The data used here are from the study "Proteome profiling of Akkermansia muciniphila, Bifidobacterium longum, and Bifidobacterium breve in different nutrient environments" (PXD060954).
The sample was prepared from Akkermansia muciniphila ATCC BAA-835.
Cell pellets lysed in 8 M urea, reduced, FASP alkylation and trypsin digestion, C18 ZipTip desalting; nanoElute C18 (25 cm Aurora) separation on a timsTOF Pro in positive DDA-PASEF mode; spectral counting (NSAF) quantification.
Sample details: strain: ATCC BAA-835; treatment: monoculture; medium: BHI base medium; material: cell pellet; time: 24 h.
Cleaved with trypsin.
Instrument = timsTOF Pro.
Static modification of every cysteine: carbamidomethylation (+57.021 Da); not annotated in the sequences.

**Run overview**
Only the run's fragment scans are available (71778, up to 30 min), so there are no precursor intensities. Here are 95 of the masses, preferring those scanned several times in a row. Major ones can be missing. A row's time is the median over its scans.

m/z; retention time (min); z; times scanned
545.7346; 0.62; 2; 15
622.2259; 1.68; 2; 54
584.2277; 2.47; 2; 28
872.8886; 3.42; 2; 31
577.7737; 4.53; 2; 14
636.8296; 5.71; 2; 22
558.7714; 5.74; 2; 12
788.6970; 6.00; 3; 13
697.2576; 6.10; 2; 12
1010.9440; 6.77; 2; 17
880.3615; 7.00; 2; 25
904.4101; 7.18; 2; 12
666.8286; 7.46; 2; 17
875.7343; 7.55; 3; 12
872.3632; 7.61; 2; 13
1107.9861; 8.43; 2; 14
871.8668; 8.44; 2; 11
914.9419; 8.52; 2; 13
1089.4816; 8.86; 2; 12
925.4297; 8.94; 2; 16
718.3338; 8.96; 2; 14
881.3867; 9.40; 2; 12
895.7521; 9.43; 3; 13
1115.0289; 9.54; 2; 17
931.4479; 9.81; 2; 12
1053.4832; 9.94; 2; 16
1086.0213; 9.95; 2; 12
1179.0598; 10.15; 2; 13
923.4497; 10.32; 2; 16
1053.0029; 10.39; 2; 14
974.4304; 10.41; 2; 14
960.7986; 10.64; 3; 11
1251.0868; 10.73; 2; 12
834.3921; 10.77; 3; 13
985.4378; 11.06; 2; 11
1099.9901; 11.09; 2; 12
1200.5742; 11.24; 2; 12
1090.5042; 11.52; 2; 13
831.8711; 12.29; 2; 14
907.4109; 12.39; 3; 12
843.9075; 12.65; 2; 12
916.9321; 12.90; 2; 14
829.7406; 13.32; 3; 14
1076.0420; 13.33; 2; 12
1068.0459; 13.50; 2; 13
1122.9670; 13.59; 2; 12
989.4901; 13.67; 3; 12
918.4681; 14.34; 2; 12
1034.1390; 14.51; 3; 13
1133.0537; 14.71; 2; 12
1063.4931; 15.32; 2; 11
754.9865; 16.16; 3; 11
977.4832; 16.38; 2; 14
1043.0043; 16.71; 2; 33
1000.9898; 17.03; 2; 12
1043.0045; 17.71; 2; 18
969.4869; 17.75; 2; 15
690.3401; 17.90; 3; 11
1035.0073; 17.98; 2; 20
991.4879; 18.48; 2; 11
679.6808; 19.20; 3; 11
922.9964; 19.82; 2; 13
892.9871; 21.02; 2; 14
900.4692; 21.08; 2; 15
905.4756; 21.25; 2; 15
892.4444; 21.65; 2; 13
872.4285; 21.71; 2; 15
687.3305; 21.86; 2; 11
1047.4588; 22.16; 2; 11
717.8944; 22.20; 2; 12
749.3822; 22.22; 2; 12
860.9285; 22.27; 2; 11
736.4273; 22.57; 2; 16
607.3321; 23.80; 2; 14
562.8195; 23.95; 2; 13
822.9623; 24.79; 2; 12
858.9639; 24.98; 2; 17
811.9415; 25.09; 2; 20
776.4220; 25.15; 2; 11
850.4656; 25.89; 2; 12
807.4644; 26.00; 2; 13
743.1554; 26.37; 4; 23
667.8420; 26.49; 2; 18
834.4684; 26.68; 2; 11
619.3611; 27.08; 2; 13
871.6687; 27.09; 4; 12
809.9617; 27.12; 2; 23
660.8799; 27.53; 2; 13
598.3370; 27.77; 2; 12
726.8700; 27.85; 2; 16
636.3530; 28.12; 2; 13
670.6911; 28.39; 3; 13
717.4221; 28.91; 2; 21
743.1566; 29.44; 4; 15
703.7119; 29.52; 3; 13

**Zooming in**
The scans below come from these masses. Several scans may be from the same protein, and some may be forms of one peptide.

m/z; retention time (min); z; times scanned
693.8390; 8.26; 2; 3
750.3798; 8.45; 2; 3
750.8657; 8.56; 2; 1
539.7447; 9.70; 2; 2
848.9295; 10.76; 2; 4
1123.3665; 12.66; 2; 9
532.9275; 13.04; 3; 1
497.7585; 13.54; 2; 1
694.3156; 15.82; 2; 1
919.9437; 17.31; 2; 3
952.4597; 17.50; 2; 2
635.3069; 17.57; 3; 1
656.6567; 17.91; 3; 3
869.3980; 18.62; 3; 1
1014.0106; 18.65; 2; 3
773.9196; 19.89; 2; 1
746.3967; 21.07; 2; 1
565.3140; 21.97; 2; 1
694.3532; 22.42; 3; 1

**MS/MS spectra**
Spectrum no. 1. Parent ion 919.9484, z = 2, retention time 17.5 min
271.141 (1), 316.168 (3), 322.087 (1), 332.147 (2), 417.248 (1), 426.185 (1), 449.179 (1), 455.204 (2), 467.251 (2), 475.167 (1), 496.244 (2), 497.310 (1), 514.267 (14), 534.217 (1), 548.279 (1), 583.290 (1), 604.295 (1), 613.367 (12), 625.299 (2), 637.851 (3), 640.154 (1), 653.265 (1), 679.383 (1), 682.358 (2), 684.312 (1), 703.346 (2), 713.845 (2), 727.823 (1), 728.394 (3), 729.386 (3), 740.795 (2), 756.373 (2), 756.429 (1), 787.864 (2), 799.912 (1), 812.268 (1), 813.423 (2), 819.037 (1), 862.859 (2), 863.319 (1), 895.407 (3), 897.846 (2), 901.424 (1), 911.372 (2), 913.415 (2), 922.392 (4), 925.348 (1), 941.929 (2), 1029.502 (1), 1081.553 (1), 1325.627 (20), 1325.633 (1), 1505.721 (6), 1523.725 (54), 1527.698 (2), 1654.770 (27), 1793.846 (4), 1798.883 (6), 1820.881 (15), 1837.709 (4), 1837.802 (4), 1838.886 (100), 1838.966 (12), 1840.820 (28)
Putative peptide: AIMPTPAQEGDDPDLIR
Reliability: secure
From: Glycosyltransferase-like protein (Amuc_1076, B2UR17)
Interpreted peaks: 316.168 (b3), 514.267 (b5), 613.367 (y5), 682.358 (b7), 713.845 (y13^2+), 728.394 (y6), 1325.633 (y12), 1505.721 (y14-H2O), 1523.725 (y14), 1654.770 (y15), 1838.886 (prec)

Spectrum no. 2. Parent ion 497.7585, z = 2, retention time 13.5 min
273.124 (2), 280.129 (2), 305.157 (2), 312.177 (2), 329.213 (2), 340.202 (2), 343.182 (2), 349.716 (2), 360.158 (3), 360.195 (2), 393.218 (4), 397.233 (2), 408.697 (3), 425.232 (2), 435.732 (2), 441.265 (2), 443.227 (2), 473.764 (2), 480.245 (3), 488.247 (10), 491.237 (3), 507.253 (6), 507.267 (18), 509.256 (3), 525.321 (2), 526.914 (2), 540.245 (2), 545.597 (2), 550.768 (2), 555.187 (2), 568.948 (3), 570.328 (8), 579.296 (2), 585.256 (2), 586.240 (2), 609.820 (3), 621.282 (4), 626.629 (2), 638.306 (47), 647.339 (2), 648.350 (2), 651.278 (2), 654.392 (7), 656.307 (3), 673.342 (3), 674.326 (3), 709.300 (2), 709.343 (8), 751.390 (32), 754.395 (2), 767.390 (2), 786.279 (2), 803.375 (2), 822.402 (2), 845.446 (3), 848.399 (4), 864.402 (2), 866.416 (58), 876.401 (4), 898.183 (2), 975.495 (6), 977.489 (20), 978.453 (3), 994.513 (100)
Putative peptide: KDIMNAFR
Reliability: secure
From: DUF456 domain-containing protein (Amuc_0184, B2UM79)
Interpreted peaks: 305.157 (y2-NH3), 360.158 (int. DIM), 507.267 (y4), 621.282 (y5-NH3), 638.306 (y5), 656.307 (b6-NH3), 751.390 (y6), 803.375 (b7-NH3), 848.399 (y7-H2O), 866.416 (y7), 994.513 (prec)

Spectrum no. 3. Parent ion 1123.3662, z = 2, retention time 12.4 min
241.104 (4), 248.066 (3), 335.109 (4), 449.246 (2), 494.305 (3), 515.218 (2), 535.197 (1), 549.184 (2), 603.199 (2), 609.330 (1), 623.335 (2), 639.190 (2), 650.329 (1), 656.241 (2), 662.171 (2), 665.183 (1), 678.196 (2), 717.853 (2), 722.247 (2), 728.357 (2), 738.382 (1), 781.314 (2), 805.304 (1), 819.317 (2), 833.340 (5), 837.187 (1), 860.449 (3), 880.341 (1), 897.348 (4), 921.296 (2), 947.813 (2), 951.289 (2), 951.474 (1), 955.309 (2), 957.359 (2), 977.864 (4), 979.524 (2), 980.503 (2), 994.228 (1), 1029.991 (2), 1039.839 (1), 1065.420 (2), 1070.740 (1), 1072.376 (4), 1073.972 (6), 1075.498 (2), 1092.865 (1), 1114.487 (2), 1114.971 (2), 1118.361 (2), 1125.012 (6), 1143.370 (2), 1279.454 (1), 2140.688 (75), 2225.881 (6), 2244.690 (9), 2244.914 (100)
Putative peptide: no reliable match

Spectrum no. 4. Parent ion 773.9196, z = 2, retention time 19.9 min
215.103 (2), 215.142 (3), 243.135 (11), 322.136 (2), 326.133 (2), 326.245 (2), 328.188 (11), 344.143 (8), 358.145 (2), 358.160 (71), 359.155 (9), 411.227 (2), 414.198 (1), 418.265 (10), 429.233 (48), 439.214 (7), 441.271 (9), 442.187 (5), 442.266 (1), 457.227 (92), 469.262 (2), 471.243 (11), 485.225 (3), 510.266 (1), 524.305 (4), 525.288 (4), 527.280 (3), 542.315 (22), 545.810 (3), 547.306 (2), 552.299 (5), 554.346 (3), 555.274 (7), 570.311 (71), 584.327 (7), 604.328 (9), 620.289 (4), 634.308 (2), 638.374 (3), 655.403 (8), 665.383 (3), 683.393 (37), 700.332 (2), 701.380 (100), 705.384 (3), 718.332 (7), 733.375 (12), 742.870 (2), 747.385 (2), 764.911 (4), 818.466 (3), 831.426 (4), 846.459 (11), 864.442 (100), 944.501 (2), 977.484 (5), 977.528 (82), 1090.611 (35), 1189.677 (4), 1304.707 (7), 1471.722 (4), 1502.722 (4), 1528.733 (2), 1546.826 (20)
Putative peptide: LEDVIIYPGESALK
Reliability: secure
From: DUF3737 domain-containing protein (Amuc_1797, B2UN04)
Interpreted peaks: 215.103 (int. DV), 243.135 (b2), 326.133 (int. EDV-H2O), 326.245 (int. VII), 328.188 (int. DVI), 344.143 (int. EDV), 358.160 (b3), 418.265 (y4), 429.233 (a4), 439.214 (b4-H2O), 441.271 (int. DVII), 457.227 (b4), 542.315 (a5), 545.810 (y10^2+), 547.306 (y5), 552.299 (b5-H2O), 555.274 (int. PGESAL), 570.311 (b5), 604.328 (y6), 655.403 (a6), 665.383 (b6-H2O), 683.393 (b6), 701.380 (y7), 764.911 (prec-H2O^2+), 818.466 (a7), 846.459 (b7), 864.442 (y8), 977.528 (y9), 1090.611 (y10), 1189.677 (y11), 1304.707 (y12), 1546.826 (prec)

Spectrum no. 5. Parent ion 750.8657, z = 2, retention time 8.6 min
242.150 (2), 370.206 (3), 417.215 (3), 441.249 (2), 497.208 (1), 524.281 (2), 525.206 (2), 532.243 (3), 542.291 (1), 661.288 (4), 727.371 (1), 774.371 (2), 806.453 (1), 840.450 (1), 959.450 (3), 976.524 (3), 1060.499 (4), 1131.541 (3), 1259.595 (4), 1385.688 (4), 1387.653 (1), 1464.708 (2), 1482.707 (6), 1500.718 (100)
Putative peptide: LQQATGQLEN[Deamidated]NQR
Reliability: favoured
Could also be: LQQATGQLENN[Deamidated]QR, outside chance
The peaks do not settle the modification site.
From: Large ribosomal subunit protein uL29 (rpmC, B2UMT1)
Interpreted peaks (best match): 242.150 (b2), 370.206 (b3), 417.215 (y3), 441.249 (b4), 524.281 (b5-H2O), 532.243 (y4), 542.291 (b5), 661.288 (y5), 727.371 (b7), 774.371 (y6), 840.450 (b8), 959.450 (y8), 1060.499 (y9), 1131.541 (y10), 1259.595 (y11), 1387.653 (y12)

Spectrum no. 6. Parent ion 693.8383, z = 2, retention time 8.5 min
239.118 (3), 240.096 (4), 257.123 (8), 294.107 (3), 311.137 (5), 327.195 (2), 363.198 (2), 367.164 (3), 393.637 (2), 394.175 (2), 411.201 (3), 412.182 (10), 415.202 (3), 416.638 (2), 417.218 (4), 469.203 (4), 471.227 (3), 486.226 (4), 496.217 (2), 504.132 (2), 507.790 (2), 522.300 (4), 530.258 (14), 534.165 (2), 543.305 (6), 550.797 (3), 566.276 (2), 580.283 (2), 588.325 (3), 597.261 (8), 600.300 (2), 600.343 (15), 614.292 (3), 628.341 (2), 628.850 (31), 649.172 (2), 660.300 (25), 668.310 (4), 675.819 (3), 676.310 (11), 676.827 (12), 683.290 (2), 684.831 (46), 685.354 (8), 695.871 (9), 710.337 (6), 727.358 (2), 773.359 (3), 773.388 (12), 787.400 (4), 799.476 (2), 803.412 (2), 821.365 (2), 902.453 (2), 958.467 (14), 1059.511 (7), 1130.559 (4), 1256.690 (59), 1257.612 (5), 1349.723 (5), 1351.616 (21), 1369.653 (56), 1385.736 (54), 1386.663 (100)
Putative peptide: QQATGQLENNQR
Reliability: secure
From: Large ribosomal subunit protein uL29 (rpmC, B2UMT1)
Interpreted peaks: 239.118 (b2-H2O), 240.096 (b2-NH3), 257.123 (b2), 311.137 (b3-NH3), 411.201 (b4-H2O), 412.182 (b4-NH3), 417.218 (y3), 469.203 (b5-NH3), 471.227 (y8-NH3^2+), 486.226 (b5), 530.258 (y9^2+), 597.261 (b6-NH3), 614.292 (b6), 660.300 (y5), 684.831 (prec-H2O^2+), 710.337 (b7-NH3), 727.358 (b7), 773.388 (y6), 958.467 (y8), 1059.511 (y9), 1130.559 (y10), 1386.663 (prec)

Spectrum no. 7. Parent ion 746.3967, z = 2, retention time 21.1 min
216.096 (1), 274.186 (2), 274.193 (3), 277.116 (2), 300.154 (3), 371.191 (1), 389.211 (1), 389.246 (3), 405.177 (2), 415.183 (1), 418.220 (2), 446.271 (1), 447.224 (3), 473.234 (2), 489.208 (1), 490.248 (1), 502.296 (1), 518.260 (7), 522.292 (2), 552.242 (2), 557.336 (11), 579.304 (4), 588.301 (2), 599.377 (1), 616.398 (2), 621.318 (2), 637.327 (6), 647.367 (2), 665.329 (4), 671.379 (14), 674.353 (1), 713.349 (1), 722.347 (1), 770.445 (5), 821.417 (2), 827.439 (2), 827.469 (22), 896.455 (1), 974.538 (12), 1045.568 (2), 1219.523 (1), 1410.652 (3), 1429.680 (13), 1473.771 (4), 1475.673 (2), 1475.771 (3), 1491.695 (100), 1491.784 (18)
Putative peptide: not identified

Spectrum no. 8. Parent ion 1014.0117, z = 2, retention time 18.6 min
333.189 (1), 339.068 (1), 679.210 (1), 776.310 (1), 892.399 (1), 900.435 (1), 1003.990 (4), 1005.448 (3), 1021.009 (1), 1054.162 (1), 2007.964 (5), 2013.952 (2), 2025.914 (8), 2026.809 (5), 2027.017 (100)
Putative peptide: not identified

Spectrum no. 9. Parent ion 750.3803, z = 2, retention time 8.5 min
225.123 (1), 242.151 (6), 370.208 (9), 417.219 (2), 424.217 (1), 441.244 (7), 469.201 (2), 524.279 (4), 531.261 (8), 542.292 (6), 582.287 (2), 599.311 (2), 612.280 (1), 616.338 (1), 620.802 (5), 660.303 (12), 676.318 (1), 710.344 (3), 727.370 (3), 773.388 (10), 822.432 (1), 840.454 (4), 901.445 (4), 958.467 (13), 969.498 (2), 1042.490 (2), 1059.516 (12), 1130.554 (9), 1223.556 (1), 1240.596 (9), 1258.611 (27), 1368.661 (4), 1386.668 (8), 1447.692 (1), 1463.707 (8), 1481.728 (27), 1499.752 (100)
Relative to scan 6, the neutral mass is about 113.08 Da heavier. Shared peaks include that scan's y3, y5, y6, y8, y9 and y10. Moved by the same mass: that scan's b2 to 370.208 (b3 here), b5 to 599.311 (b6 here), b6 to 727.370 (b7 here), b7 to 840.454 (b8 here).
Putative peptide: LQQATGQLENNQR
Reliability: secure
From: Large ribosomal subunit protein uL29 (rpmC, B2UMT1)
Interpreted peaks: 225.123 (b2-NH3), 242.151 (b2), 370.208 (b3), 417.219 (y3), 424.217 (b4-NH3), 441.244 (b4), 524.279 (b5-H2O), 531.261 (y4), 542.292 (b5), 582.287 (b6-NH3), 599.311 (b6), 620.802 (y11-H2O^2+), 660.303 (y5), 710.344 (b7-NH3), 727.370 (b7), 773.388 (y6), 840.454 (b8), 901.445 (y7), 958.467 (y8), 969.498 (b9), 1042.490 (y9-NH3), 1059.516 (y9), 1130.554 (y10), 1240.596 (y11-H2O), 1258.611 (y11), 1368.661 (y12-H2O), 1386.668 (y12), 1499.752 (prec)

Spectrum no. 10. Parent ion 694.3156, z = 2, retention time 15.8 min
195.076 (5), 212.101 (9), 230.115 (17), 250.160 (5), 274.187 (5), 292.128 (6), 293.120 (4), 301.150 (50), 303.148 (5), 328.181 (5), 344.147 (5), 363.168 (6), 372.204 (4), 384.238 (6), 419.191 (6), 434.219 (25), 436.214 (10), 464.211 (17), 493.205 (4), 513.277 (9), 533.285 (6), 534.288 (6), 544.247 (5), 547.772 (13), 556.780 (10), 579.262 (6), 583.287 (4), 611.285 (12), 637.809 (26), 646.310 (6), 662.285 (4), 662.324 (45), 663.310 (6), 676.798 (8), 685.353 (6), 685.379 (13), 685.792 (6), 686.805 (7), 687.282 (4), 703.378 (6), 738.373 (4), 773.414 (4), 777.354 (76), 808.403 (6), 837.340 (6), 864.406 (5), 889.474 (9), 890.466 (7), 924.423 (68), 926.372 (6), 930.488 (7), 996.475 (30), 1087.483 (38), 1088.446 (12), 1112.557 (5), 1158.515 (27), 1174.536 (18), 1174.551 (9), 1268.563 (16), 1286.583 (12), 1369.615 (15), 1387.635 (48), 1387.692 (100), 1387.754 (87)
Putative peptide: TQAYFDEVVCR
Reliability: secure
From: Transcriptional regulator, ArsR family (Amuc_1067, B2UR08)
Interpreted peaks: 212.101 (b2-H2O), 230.115 (b2), 301.150 (b3), 344.147 (int. DEV), 363.168 (int. QAY), 434.219 (y3), 464.211 (b4), 533.285 (y4), 544.247 (y8^2+), 583.287 (a5), 611.285 (b5), 662.324 (y5), 685.792 (prec-NH3^2+), 777.354 (y6), 837.340 (b7-H2O), 924.423 (y7), 1087.483 (y8), 1158.515 (y9), 1268.563 (y10-H2O), 1286.583 (y10), 1387.635 (prec)

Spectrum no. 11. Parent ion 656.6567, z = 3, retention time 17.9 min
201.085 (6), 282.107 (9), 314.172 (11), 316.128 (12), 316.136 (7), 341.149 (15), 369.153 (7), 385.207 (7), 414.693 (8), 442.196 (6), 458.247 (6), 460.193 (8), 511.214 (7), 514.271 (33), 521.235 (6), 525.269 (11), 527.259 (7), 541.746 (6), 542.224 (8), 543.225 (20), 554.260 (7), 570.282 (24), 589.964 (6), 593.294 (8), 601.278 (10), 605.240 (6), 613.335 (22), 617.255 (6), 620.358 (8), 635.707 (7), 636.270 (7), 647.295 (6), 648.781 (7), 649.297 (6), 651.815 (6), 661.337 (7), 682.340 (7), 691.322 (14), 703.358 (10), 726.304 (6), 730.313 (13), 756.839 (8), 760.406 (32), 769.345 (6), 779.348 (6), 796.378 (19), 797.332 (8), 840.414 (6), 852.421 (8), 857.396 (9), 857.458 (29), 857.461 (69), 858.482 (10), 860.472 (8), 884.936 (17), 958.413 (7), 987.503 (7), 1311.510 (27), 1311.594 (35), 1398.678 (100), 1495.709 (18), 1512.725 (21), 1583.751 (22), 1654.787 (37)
Putative peptide: AELAANPEWEPVVQMQR
Reliability: favoured
Interpreted peaks: 201.085 (b2), 314.172 (b3), 316.128 (int. EW), 385.207 (b4), 542.224 (int. PEWE), 570.282 (b6), 589.964 (y15^3+), 661.337 (y5), 691.322 (y11-NH3^2+), 760.406 (y6), 779.348 (b8-NH3), 796.378 (b8), 857.461 (y7), 1398.678 (y11), 1495.709 (y12-NH3), 1512.725 (y12), 1583.751 (y13), 1654.787 (y14)

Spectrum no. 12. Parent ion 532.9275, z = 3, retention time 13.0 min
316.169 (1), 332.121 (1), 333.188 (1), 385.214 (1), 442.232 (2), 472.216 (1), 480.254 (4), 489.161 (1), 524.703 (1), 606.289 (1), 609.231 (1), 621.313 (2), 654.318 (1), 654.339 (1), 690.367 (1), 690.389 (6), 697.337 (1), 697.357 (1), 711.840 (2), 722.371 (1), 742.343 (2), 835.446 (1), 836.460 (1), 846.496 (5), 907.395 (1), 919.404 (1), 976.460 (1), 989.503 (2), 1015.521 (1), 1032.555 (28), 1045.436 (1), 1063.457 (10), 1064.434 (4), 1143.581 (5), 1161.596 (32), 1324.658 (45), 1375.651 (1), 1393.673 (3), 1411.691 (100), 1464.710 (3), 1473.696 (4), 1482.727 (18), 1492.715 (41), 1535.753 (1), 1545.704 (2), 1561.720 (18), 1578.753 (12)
Putative peptide: NASYEGERPLFASR
Reliability: secure
From: DUF3737 domain-containing protein (Amuc_1797, B2UN04)
Interpreted peaks: 333.188 (y3), 472.216 (int. EGER), 480.254 (y4), 654.318 (y11-NH3^2+), 690.389 (y6), 697.337 (y12-H2O^2+), 711.840 (b13^2+), 846.496 (y7), 907.395 (b8), 1015.521 (y9-NH3), 1032.555 (y9), 1143.581 (y10-H2O), 1161.596 (y10), 1324.658 (y11), 1393.673 (y12-H2O), 1411.691 (y12), 1464.710 (y13-H2O), 1482.727 (y13)

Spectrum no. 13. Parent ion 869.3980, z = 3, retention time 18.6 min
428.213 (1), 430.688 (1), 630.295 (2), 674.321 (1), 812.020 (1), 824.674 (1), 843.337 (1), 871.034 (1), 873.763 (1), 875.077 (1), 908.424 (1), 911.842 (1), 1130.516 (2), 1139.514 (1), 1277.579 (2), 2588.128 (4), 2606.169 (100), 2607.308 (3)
Putative peptide: GVQAEHGDYLFMHGENIDVDGFR
Reliability: uncertain
From: DUF3737 domain-containing protein (Amuc_1797, B2UN04), if the peptide is right
Interpreted peaks: 2606.169 (prec)

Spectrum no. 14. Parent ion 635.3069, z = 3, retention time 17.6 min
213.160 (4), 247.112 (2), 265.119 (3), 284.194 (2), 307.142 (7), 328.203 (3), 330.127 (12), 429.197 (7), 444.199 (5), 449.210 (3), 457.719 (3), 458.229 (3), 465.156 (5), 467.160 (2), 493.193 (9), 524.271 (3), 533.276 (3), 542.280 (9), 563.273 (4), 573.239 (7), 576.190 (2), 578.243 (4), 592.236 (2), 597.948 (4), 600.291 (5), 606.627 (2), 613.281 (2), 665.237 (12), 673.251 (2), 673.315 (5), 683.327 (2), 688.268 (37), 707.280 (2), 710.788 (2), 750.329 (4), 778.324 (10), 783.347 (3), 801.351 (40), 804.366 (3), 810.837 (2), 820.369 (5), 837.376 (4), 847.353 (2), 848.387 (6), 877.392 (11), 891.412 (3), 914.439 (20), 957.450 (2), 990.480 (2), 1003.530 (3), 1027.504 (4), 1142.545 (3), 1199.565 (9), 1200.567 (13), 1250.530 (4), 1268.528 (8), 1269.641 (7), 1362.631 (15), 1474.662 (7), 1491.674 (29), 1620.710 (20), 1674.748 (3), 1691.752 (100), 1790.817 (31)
Putative peptide: IVAEEYGDIILDEHCK
Reliability: secure
From: DUF3737 domain-containing protein (Amuc_1797, B2UN04)
Interpreted peaks: 213.160 (b2), 284.194 (b3), 307.142 (y2), 330.127 (int. AEE), 429.197 (int. VAEE), 444.199 (y3), 449.210 (y7-NH3^2+), 457.719 (y7^2+), 465.156 (int. EYGD), 493.193 (int. AEEY), 524.271 (b5-H2O), 542.280 (b5), 573.239 (y4), 600.291 (y10^2+), 673.315 (y11-NH3^2+), 688.268 (y5), 783.347 (y6-H2O), 801.351 (y6), 837.376 (y14-H2O^2+), 877.392 (b8), 914.439 (y7), 990.480 (b9), 1027.504 (y8), 1142.545 (y9), 1199.565 (y10), 1200.567 (y10 iso1), 1362.631 (y11), 1474.662 (y12-NH3), 1491.674 (y12), 1620.710 (y13), 1691.752 (y14), 1790.817 (y15)

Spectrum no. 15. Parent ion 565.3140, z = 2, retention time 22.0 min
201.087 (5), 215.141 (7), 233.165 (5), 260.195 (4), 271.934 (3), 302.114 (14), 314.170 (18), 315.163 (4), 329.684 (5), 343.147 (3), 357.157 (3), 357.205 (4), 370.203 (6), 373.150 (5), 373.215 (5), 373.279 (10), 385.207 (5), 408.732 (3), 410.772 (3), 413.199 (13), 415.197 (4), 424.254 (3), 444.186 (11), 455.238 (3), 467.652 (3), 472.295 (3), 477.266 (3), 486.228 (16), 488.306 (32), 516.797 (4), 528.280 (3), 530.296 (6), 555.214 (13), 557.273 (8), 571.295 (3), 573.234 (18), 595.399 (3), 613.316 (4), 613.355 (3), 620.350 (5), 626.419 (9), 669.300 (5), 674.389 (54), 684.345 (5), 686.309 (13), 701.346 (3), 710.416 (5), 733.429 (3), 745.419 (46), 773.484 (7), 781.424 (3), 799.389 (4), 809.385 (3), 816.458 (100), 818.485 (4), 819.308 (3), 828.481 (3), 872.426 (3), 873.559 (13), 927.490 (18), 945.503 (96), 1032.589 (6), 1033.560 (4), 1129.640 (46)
Putative peptide: ALEAAWDILK
Reliability: secure
From: Transcriptional regulator, ArsR family (Amuc_1067, B2UR08)
Interpreted peaks: 201.087 (int. EA), 260.195 (y2), 302.114 (int. WD), 314.170 (b3), 373.150 (int. AWD), 373.215 (y6^2+), 373.279 (y3), 385.207 (b4), 408.732 (y7^2+), 415.197 (int. WDI), 444.186 (int. AAWD), 488.306 (y4), 528.280 (int. WDIL), 674.389 (y5), 745.419 (y6), 816.458 (y7), 927.490 (y8-H2O), 945.503 (y8)

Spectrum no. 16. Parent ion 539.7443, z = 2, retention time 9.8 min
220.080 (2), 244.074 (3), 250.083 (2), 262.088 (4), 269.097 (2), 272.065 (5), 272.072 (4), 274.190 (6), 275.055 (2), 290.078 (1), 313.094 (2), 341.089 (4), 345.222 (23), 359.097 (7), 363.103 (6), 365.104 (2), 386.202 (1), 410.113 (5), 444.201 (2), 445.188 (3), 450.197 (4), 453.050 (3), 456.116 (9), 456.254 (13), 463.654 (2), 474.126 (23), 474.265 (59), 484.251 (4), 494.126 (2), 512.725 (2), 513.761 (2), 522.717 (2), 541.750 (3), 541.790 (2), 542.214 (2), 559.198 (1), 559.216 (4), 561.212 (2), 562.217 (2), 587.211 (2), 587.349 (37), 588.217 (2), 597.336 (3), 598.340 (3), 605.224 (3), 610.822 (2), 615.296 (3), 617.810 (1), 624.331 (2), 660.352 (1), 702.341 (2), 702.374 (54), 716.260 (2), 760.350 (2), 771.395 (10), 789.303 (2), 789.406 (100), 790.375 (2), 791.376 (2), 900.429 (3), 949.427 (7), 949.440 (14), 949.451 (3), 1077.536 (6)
Putative peptide: ECSDIEAVR
Reliability: secure
From: DUF3737 domain-containing protein (Amuc_1797, B2UN04)
Interpreted peaks: 262.088 (a2), 272.072 (b2-H2O), 290.078 (b2), 345.222 (y3), 359.097 (b3-H2O), 386.202 (y7-H2O^2+), 445.188 (int. SDIE), 456.254 (y4-H2O), 474.126 (b4-H2O), 474.265 (y4), 587.211 (b5-H2O), 587.349 (y5), 605.224 (b5), 702.374 (y6), 716.260 (b6-H2O), 771.395 (y7-H2O), 789.406 (y7), 949.440 (y8)

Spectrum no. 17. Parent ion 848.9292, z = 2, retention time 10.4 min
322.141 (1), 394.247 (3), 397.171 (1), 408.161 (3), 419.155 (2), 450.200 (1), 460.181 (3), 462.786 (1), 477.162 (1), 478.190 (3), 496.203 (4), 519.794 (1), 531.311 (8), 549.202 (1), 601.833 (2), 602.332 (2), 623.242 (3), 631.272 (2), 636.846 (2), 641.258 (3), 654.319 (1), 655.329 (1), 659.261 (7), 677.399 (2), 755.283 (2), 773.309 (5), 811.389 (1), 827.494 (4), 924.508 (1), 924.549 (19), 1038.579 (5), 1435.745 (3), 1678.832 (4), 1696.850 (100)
Putative peptide: not identified

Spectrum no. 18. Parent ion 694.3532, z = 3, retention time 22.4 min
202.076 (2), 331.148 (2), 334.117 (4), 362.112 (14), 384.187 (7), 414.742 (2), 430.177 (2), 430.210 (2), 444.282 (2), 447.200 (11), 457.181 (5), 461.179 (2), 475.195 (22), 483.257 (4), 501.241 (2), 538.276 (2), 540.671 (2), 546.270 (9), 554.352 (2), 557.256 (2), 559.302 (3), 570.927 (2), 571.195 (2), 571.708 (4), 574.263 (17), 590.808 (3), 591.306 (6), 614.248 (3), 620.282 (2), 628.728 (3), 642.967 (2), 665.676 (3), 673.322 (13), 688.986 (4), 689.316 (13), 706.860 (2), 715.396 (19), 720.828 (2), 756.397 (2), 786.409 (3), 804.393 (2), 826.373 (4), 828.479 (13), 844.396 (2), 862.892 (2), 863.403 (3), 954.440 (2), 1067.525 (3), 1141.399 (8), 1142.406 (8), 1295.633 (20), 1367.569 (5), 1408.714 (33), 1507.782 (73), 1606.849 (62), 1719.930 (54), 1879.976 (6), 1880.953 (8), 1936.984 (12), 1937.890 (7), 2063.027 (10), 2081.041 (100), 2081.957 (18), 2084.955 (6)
Putative peptide: SGGCLVVLDLLQHGQEEAR
Reliability: secure
From: Transcriptional regulator, ArsR family (Amuc_1067, B2UR08)
Interpreted peaks: 334.117 (a4), 362.112 (b4), 430.210 (int. GCLV), 447.200 (a5), 457.181 (b5-H2O), 475.195 (b5), 546.270 (a6), 574.263 (b6), 590.808 (y10^2+), 673.322 (b7), 689.316 (y6), 786.409 (b8), 826.373 (y7), 954.440 (y8), 1067.525 (y9), 1295.633 (y11), 1408.714 (y12), 1507.782 (y13), 1606.849 (y14), 1719.930 (y15), 1879.976 (y16), 1936.984 (y17), 2081.041 (prec)

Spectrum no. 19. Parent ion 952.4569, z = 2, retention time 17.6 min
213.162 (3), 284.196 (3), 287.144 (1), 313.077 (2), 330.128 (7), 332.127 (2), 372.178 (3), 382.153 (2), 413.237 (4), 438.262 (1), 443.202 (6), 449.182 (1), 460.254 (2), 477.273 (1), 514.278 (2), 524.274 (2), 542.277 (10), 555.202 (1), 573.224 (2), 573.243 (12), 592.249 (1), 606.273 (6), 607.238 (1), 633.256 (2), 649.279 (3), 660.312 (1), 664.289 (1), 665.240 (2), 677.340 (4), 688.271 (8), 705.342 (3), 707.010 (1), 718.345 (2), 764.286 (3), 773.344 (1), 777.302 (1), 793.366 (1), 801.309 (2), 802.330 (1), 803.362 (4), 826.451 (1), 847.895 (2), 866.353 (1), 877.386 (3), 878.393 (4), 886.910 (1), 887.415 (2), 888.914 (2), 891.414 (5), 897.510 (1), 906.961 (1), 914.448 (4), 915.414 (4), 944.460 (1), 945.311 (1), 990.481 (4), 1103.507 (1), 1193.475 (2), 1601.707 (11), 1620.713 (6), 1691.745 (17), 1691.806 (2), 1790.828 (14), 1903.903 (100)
The same neutral mass as scan 14, at another charge and at about the same time. The peaks in common include that scan's b8, b9, y4, y5, y7, y13, y14 and y15.
Putative peptide: IVAEEYGDIILDEHCK
Reliability: favoured
Could also be: IVAEEYGEVILDEHCK, outside chance
The evidence is split between these peptides.
From: DUF3737 domain-containing protein (Amuc_1797, B2UN04), if the peptide is right
Interpreted peaks (best match): 213.162 (b2), 284.196 (b3), 330.128 (int. AEE), 413.237 (b4), 524.274 (b5-H2O), 542.277 (b5), 573.243 (y4), 688.271 (y5), 705.342 (b6), 877.386 (b8), 886.910 (y15-H2O^2+), 887.415 (y15-NH3^2+), 914.448 (y7), 990.481 (b9), 1620.713 (y13), 1691.745 (y14), 1790.828 (y15), 1903.903 (prec)

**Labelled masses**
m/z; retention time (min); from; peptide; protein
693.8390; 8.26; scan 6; QQATGQLENNQR; rpmC
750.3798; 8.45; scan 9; LQQATGQLENNQR; rpmC
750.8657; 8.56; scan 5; LQQATGQLEN[Deamidated]NQR (site uncertain); rpmC
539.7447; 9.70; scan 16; ECSDIEAVR; DUF3737 domain-containing protein (B2UN04)
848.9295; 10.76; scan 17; no label; -
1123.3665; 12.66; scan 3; no label; -
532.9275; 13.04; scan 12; NASYEGERPLFASR; DUF3737 domain-containing protein (B2UN04)
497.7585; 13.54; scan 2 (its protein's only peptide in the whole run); KDIMNAFR; DUF456 domain-containing protein (B2UM79) (rests on one peptide)
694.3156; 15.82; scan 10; TQAYFDEVVCR; Transcriptional regulator, ArsR family (B2UR08)
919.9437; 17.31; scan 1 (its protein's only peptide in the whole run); AIMPTPAQEGDDPDLIR; Glycosyltransferase-like protein (B2UR17) (rests on one peptide)
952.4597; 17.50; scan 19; IVAEEYGDIILDEHCK (uncertain); DUF3737 domain-containing protein (B2UN04), if the peptide is right
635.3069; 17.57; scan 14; IVAEEYGDIILDEHCK; DUF3737 domain-containing protein (B2UN04)
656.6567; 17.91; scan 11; AELAANPEWEPVVQMQR (uncertain); -
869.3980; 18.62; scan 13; GVQAEHGDYLFMHGENIDVDGFR (uncertain); DUF3737 domain-containing protein (B2UN04), if the peptide is right
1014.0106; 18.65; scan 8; no label; -
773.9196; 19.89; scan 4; LEDVIIYPGESALK; DUF3737 domain-containing protein (B2UN04)
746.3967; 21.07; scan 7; no label; -
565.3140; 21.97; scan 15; ALEAAWDILK; Transcriptional regulator, ArsR family (B2UR08)
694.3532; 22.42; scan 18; SGGCLVVLDLLQHGQEEAR; Transcriptional regulator, ArsR family (B2UR08)

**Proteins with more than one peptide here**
- Scans 4, 12, 14 and 16: 4 peptides of DUF3737 domain-containing protein (Amuc_1797, B2UN04). These scans cover residues 8-21, 25-47 and 257-272 of its 290 residues. Scans 13 and 19 may belong here too.
- Scans 5, 6 and 9: 2 peptides of Large ribosomal subunit protein uL29 (rpmC, B2UMT1). These scans cover residues 34-46 of its 67 residues.
- Scans 10, 15 and 18: 3 peptides of Transcriptional regulator, ArsR family (Amuc_1067, B2UR08). These scans cover residues 108-118 and 226-254 of its 305 residues.